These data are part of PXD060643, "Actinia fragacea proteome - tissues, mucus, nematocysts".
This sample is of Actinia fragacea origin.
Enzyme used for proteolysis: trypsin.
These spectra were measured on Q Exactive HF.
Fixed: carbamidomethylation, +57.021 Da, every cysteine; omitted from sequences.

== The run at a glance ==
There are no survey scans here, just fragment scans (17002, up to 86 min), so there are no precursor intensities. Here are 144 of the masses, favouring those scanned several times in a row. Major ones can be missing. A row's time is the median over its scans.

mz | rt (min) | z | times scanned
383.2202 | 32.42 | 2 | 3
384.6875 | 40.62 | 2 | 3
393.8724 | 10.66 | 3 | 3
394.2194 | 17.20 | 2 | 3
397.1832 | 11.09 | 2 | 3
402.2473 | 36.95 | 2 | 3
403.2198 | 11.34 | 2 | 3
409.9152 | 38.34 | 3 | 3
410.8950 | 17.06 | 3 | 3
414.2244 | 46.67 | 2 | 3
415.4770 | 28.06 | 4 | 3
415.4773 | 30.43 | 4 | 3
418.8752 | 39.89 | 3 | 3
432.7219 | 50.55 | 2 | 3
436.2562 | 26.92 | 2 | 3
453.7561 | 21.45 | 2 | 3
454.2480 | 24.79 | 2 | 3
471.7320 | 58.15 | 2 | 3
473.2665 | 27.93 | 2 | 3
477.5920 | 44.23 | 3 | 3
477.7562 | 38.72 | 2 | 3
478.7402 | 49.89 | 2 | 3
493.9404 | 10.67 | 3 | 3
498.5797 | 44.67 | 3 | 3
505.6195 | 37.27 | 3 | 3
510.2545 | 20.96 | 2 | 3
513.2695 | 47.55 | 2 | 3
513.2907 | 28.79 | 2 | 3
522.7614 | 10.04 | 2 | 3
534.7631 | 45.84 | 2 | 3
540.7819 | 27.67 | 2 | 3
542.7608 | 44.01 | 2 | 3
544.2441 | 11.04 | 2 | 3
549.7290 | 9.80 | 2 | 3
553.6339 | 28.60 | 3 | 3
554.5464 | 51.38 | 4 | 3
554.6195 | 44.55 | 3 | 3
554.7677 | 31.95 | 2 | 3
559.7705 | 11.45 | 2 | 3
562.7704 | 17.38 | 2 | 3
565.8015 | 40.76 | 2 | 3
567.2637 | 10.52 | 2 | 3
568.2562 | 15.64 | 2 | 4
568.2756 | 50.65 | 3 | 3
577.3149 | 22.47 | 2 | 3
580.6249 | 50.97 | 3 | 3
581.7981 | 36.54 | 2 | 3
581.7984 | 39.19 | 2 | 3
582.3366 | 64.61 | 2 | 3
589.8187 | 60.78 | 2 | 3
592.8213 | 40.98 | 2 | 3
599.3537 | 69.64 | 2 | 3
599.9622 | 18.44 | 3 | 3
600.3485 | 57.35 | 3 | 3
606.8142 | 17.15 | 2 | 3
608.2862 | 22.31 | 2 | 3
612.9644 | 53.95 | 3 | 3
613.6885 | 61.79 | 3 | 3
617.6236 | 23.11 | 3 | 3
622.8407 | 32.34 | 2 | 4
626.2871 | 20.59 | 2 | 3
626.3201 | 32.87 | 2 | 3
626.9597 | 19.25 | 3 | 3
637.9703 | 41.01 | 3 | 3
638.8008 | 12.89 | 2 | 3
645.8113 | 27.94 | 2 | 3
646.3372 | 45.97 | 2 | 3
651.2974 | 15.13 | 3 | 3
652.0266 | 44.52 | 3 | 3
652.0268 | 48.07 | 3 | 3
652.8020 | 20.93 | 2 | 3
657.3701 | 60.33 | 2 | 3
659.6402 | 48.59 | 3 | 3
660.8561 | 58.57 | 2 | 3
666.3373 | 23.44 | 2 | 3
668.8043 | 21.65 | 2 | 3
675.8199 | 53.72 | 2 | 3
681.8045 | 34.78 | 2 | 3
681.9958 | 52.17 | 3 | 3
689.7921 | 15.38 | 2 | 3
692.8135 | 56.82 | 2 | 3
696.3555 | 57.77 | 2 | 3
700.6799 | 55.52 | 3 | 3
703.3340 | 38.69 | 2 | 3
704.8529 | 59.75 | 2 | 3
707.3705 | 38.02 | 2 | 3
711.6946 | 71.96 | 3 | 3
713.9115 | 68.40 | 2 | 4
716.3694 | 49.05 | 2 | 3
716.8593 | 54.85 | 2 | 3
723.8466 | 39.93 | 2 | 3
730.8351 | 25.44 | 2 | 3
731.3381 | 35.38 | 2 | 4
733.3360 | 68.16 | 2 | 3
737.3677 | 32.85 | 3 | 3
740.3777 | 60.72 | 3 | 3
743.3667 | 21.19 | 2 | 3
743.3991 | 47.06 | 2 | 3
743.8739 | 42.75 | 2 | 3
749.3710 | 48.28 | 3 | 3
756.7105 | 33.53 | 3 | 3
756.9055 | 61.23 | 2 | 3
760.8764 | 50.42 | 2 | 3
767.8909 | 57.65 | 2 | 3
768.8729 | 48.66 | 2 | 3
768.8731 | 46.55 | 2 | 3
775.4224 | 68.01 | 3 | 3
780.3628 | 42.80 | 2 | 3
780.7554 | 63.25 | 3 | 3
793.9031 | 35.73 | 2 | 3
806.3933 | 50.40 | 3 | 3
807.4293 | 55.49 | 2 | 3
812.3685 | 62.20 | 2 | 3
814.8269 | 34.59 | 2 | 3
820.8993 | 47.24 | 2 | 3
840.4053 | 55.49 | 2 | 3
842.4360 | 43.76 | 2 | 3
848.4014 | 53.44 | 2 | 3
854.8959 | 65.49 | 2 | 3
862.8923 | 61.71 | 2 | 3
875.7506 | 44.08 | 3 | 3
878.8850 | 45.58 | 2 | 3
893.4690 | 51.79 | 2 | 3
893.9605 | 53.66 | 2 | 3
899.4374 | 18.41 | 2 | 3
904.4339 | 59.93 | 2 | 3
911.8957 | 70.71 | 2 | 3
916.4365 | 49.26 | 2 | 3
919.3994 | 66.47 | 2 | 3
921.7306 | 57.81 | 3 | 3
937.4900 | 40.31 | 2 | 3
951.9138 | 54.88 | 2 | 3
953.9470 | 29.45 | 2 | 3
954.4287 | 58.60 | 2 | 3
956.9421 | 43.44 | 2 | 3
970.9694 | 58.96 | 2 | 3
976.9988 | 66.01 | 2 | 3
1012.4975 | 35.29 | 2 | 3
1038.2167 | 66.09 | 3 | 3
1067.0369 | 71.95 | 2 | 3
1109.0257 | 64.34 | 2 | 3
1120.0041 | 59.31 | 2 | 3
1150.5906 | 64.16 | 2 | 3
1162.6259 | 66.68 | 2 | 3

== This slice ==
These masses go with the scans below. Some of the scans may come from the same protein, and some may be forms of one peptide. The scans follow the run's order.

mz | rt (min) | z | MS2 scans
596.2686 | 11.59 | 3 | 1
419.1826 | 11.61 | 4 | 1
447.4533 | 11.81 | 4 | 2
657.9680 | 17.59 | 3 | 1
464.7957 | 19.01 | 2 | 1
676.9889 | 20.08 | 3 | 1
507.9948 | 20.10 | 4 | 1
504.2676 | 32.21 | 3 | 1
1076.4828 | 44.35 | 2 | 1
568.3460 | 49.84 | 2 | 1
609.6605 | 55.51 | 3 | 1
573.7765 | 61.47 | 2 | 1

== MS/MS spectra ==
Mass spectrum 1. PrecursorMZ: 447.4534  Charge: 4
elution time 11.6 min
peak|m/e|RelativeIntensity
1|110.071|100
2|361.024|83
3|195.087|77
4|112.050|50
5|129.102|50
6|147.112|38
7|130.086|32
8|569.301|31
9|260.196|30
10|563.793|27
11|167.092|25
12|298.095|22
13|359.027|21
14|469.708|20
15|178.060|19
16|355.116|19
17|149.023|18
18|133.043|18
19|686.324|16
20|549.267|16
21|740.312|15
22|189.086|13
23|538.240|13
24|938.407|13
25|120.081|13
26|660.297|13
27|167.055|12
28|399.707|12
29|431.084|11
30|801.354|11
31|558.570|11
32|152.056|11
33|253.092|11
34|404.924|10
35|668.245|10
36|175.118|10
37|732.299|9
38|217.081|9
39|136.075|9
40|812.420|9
Suggested sequence: IGHCPFHHDHCELK (high)
Matched peaks: {"110.071": "immonium H", "129.102": "y1-H2O", "147.112": "y1", "130.086": "y1-NH3", "260.196": "y2", "469.708": "y7^2", "355.116": "int GHC", "133.043": "immonium C(cam)", "686.324": "y5", "549.267": "y4", "740.312": "y11^2", "538.240": "y8^2", "938.407": "y7", "120.081": "immonium F", "660.297": "y10^2", "801.354": "y6", "558.570": "y13^3", "404.924": "y12^4"}

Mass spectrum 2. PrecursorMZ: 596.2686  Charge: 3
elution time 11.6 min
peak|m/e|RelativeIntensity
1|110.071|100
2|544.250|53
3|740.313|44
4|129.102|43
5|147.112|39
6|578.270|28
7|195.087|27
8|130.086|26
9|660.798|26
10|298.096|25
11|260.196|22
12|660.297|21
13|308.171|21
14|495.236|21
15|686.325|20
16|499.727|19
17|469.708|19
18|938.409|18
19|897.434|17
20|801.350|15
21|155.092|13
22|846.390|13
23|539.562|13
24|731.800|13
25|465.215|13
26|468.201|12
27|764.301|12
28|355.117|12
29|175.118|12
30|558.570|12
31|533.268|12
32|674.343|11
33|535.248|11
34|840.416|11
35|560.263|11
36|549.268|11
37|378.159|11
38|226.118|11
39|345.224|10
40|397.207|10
Same neutral mass as scan 1, in a different charge state and at about the same time. Recurring here: that scan's y4, y5, y6, y7, y7^2, y10^2, y11^2 and y13^3.
Suggested sequence: IGHCPFHHDHCELK (high)
Matched peaks: {"110.071": "immonium H", "740.313": "y11^2", "129.102": "y1-H2O", "147.112": "y1", "195.087": "int GH", "130.086": "y1-NH3", "660.798": "y10^2 isotope", "298.096": "int HC", "260.196": "y2", "660.297": "y10^2", "308.171": "b3", "686.325": "y5", "469.708": "y7^2", "938.409": "y7", "801.350": "y6", "539.562": "y12^3", "731.800": "y11-NH3^2", "468.201": "b4", "764.301": "b12^2", "355.117": "int GHC", "558.570": "y13^3", "549.268": "y4"}

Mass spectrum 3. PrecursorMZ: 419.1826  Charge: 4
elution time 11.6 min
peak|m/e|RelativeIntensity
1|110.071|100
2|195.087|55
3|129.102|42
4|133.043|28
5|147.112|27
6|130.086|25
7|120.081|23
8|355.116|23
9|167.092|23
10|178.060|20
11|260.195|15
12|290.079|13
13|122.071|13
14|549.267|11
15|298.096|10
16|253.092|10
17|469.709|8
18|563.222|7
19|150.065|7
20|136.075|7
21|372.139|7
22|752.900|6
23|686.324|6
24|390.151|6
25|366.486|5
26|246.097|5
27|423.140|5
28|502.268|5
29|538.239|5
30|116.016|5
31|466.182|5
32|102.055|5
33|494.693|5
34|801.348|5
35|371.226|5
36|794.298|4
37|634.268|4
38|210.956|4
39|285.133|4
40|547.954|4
Compared with scan 2, the neutral mass is about 113.08 Da lighter. Recurring here: that scan's y1, y2, y4, y5, y6 and y7^2. Moved by the same mass: that scan's b3 to 195.087 (b2 here), b4 to 355.116 (b3 here).
Suggested sequence: GHCPFHHDHCELK (high)
Matched peaks: {"110.071": "immonium H", "195.087": "b2", "129.102": "y1-H2O", "133.043": "immonium C(cam)", "147.112": "y1", "130.086": "y1-NH3", "120.081": "immonium F", "355.116": "b3", "167.092": "a2", "178.060": "b3^2", "260.195": "y2", "290.079": "int CE", "549.267": "y4", "298.096": "int HC", "253.092": "int HD", "469.709": "y7^2", "563.222": "b9^2", "686.324": "y5", "390.151": "int HHD", "538.239": "y8^2", "102.055": "immonium E", "494.693": "b8^2", "801.348": "y6", "371.226": "y3-H2O", "634.268": "int PFHHD", "285.133": "int FH"}

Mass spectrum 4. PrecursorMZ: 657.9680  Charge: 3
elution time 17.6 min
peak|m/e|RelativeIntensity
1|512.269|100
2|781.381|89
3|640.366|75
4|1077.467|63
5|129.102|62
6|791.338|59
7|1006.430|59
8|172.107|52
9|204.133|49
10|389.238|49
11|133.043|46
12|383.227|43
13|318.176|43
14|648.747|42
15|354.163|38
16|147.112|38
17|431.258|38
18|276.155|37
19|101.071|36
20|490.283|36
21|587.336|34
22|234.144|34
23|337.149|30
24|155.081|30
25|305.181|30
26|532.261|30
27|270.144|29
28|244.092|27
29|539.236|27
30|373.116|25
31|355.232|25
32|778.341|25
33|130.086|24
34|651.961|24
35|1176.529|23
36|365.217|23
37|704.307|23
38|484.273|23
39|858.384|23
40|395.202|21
Suggested sequence: QAGPAQDQVASQSGDHYGR (fairly high)
Matched peaks: {"1077.467": "y10", "791.338": "y7", "1006.430": "y9", "172.107": "a2", "101.071": "a1", "337.149": "b4-NH3", "532.261": "y4", "539.236": "y10^2", "778.341": "b8-H2O", "651.961": "precursor-H2O^3", "1176.529": "y11", "704.307": "y6", "858.384": "y16^2", "395.202": "y3"}

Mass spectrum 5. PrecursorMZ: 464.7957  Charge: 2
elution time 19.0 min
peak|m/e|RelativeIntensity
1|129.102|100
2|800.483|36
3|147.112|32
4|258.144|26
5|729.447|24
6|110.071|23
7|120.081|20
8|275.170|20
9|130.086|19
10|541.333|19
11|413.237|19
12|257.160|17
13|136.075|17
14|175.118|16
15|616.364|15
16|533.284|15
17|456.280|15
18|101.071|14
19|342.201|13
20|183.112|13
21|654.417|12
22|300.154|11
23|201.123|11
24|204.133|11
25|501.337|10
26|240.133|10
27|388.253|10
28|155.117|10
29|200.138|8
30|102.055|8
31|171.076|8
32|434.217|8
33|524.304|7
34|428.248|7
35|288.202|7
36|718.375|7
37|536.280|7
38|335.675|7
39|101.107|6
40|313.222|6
Suggested sequence: KAIDLIQK (high)
Matched peaks: {"129.102": "y1-H2O", "800.483": "y7", "147.112": "y1", "258.144": "y2-NH3", "729.447": "y6", "275.170": "y2", "130.086": "y1-NH3", "541.333": "b5", "413.237": "int AIDL", "257.160": "y2-H2O", "616.364": "y5", "456.280": "precursor-NH3^2", "101.071": "immonium Q", "342.201": "int IDL", "183.112": "b2-NH3", "654.417": "b6", "300.154": "int AID", "501.337": "y4", "388.253": "y3", "200.138": "b2", "524.304": "b5-NH3", "428.248": "b4", "101.107": "a1", "313.222": "b3"}

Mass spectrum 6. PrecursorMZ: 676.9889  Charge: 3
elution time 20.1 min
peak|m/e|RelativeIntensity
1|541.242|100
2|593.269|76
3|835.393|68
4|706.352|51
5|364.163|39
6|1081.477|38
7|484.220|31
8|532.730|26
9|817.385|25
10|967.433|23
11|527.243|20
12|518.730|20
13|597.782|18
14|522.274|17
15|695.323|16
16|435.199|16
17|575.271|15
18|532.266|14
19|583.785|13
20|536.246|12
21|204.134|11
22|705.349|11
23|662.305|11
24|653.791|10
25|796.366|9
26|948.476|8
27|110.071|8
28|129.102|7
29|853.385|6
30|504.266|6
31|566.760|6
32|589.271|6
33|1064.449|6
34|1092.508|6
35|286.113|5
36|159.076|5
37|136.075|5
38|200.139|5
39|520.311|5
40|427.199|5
Suggested sequence: TGVHHYTGNNIELGTACGK (high)
Matched peaks: {"541.242": "b10^2", "593.269": "y6", "835.393": "y8", "706.352": "y7", "364.163": "y3", "1081.477": "b10", "484.220": "b9^2", "532.730": "b10-NH3^2", "817.385": "y8-H2O", "967.433": "b9", "597.782": "b11^2", "695.323": "b6", "435.199": "y4", "532.266": "b5", "536.246": "y5", "204.134": "y2", "662.305": "b12^2", "653.791": "b12-NH3^2", "796.366": "b7", "948.476": "y9", "110.071": "immonium H", "129.102": "y1-H2O", "853.385": "b8", "504.266": "a5", "589.271": "b11-NH3^2", "1064.449": "b10-NH3", "286.113": "int GNN", "159.076": "b2", "136.075": "immonium Y", "427.199": "b8^2"}

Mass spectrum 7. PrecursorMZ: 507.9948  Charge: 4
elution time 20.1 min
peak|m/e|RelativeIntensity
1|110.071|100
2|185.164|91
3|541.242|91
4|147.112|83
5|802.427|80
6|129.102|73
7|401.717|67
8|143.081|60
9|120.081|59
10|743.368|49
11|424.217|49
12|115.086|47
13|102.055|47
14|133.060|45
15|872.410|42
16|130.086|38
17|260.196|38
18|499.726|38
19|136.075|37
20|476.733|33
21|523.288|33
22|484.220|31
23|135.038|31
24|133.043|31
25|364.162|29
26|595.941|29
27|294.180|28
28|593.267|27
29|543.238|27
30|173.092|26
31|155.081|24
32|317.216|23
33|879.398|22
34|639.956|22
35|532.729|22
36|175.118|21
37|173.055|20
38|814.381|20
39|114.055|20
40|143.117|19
Same neutral mass as scan 6, in a different charge state and at about the same time. The peaks in common include that scan's b9^2, b10^2, y3 and y6.
Suggested sequence: TGVHHYTGNNIELGTACGK (fairly high)
Matched peaks: {"110.071": "immonium H", "541.242": "b10^2", "147.112": "y1", "129.102": "y1-H2O", "102.055": "immonium E", "130.086": "y1-NH3", "136.075": "immonium Y", "484.220": "b9^2", "133.043": "immonium C(cam)", "364.162": "y3", "593.267": "y6", "532.729": "b10-NH3^2"}
Likely interfering peptide: AAEGYVGGYK, charge 2, m/z 507.75; its peaks: b2 143.081, y4 424.217, y5 523.288, y7 743.368, y8 872.410

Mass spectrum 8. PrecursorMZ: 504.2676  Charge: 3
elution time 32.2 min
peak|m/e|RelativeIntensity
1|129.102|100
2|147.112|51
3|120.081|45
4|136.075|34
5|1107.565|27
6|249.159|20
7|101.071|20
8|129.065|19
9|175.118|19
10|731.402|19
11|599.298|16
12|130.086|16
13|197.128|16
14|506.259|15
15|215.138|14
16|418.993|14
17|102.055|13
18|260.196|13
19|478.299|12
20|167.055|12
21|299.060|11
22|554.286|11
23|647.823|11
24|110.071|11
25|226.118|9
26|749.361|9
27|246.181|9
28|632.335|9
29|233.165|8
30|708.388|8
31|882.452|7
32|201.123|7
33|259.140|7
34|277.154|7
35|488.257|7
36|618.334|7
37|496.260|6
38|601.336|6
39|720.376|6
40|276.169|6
Suggested sequence: AGFKPQSSTEFAIK (high)
Matched peaks: {"129.102": "y1-H2O", "147.112": "y1", "120.081": "immonium F", "1107.565": "y10", "101.071": "a2", "129.065": "b2", "130.086": "y1-NH3", "102.055": "immonium E", "260.196": "y2", "478.299": "y4", "554.286": "y10^2", "708.388": "y6", "882.452": "y8", "618.334": "y11^2", "720.376": "y13^2"}

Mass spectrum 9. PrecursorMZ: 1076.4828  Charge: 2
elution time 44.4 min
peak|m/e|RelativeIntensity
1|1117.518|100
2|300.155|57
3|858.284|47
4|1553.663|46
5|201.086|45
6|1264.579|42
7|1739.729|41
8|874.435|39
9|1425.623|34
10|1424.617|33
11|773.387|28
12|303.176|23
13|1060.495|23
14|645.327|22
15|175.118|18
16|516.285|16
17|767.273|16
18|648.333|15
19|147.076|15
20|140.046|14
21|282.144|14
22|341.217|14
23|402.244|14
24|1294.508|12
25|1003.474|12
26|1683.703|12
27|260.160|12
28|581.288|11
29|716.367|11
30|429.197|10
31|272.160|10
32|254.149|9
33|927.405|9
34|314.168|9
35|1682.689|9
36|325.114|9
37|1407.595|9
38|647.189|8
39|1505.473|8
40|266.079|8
Suggested sequence: EAVLGEECFGGETGAENVQR (high)
Matched peaks: {"1117.518": "y11", "300.155": "b3", "1553.663": "y14", "201.086": "b2", "1264.579": "y12", "1739.729": "y16", "874.435": "y8", "1425.623": "y13 isotope", "1424.617": "y13", "773.387": "y7", "303.176": "y2", "1060.495": "y10", "645.327": "y5", "175.118": "y1", "516.285": "y4", "282.144": "b3-H2O", "341.217": "int AVLG", "402.244": "y3", "1003.474": "y9", "1683.703": "y15 isotope", "581.288": "b6-H2O", "716.367": "y6", "429.197": "int LGEE", "272.160": "a3", "1682.689": "y15", "1407.595": "y13-NH3"}

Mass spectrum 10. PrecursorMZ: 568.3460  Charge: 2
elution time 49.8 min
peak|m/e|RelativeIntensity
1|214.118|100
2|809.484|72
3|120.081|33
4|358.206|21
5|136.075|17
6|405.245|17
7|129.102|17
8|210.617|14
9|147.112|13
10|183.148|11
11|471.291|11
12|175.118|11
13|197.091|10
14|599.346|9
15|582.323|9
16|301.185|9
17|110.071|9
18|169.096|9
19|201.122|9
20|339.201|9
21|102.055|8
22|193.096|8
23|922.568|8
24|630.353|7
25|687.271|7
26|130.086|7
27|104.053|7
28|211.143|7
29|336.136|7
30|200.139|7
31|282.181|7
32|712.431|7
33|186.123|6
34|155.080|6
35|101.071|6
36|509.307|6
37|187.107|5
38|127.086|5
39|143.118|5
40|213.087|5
Suggested sequence: VNLPIQLGPGK (high)
Matched peaks: {"214.118": "b2", "809.484": "y8", "358.206": "y4", "405.245": "y8^2", "129.102": "y1-H2O", "147.112": "y1", "183.148": "int LP-CO", "471.291": "y5", "197.091": "b2-NH3", "599.346": "y6", "582.323": "y6-NH3", "301.185": "y3", "339.201": "int PIQ", "922.568": "y9", "130.086": "y1-NH3", "211.143": "int LP", "712.431": "y7", "186.123": "a2", "155.080": "int GP", "101.071": "immonium Q", "509.307": "int PIQLG", "187.107": "y2-NH3", "127.086": "int GP-CO"}

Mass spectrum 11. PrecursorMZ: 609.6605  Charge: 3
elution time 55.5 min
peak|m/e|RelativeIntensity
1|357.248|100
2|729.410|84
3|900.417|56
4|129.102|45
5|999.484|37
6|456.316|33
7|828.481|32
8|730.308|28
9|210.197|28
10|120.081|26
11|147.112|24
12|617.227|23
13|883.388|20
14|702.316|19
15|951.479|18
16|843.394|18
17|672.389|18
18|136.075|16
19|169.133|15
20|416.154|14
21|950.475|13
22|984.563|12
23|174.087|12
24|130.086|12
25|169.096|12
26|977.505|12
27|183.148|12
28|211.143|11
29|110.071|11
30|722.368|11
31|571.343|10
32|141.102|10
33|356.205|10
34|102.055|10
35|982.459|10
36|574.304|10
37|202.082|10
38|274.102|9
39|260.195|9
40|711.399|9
Suggested sequence: NSYDHLIGVVGTDVPLK (high)
Matched peaks: {"357.248": "y3", "729.410": "y7", "900.417": "b8", "129.102": "y1-H2O", "999.484": "b9", "456.316": "y4", "828.481": "y8", "730.308": "b6", "147.112": "y1", "617.227": "b5", "883.388": "b8-NH3", "702.316": "a6", "843.394": "b7", "672.389": "y6", "136.075": "immonium Y", "416.154": "int YDH", "984.563": "y10", "174.087": "a2", "130.086": "y1-NH3", "183.148": "int PL-CO", "211.143": "int PL", "110.071": "immonium H", "571.343": "y5", "356.205": "y7-H2O^2", "982.459": "b9-NH3", "202.082": "b2", "274.102": "int GTD", "260.195": "y2", "711.399": "y7-H2O"}

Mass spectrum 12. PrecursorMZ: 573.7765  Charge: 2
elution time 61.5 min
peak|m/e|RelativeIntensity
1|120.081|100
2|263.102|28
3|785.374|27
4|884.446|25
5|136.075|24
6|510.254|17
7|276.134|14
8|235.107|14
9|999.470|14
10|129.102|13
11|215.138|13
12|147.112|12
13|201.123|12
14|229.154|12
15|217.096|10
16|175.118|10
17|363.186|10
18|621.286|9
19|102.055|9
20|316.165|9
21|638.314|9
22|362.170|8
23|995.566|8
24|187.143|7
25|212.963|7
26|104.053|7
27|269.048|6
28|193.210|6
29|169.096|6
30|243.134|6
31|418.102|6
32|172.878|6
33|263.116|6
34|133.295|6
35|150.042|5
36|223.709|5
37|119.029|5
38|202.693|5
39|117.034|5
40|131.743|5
Suggested sequence: FDVFQFTDK (high)
Matched peaks: {"120.081": "immonium F", "263.102": "b2", "785.374": "y6", "884.446": "y7", "510.254": "y4", "276.134": "int FQ", "235.107": "a2", "999.470": "y8", "129.102": "y1-H2O", "147.112": "y1", "363.186": "y3", "621.286": "y5-NH3", "638.314": "y5", "362.170": "b3"}

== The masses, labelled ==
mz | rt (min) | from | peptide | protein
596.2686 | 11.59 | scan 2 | IGHCPFHHDHCELK | Uncharacterized protein LOC116290938 (A0A6P8HMQ5)
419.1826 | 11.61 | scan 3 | GHCPFHHDHCELK | Uncharacterized protein LOC116290938 (A0A6P8HMQ5)
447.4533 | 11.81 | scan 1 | IGHCPFHHDHCELK | Uncharacterized protein LOC116290938 (A0A6P8HMQ5)
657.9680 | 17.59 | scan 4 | QAGPAQDQVASQSGDHYGR | Myophilin-like (A0A6P8HDH6)
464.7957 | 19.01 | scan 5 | KAIDLIQK | Uncharacterized protein LOC116290938 (A0A6P8HMQ5)
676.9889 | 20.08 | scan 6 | TGVHHYTGNNIELGTACGK | Large ribosomal subunit protein eL30 (A0A6P8GXA6)
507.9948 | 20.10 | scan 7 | TGVHHYTGNNIELGTACGK | Large ribosomal subunit protein eL30 (A0A6P8GXA6)
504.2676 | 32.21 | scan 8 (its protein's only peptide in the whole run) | AGFKPQSSTEFAIK | Nuclear pore complex protein Nup214-like isoform X1 (A0A6P8I8Y9) (rests on one peptide)
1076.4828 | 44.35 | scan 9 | EAVLGEECFGGETGAENVQR | Myophilin-like (A0A6P8HDH6)
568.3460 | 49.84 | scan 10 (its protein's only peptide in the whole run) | VNLPIQLGPGK | Dolichyl-diphosphooligosaccharide--protein glycosyltransferase subunit 1 (A0A6P8HEY9) (rests on one peptide)
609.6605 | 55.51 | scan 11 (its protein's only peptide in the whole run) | NSYDHLIGVVGTDVPLK | Voltage-dependent calcium channel subunit alpha-2/delta-3-like isoform X1 (A0A6P8J5G1) (rests on one peptide)
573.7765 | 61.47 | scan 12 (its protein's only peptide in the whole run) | FDVFQFTDK | UDP-N-acetylglucosamine diphosphorylase (A0A6P8J369) (rests on one peptide)

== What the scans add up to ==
- Scans 1, 2, 3 and 5: 3 peptides of Uncharacterized protein LOC116290938 (LOC116290938, A0A6P8HMQ5, Actinia tenebrosa). These scans cover residues 638-645 and 654-667 of its 676 residues.
- Scans 4 and 9: 2 peptides of Myophilin-like (LOC116290245, A0A6P8HDH6, Actinia tenebrosa). These scans cover residues 35-54 and 169-187 of its 196 residues.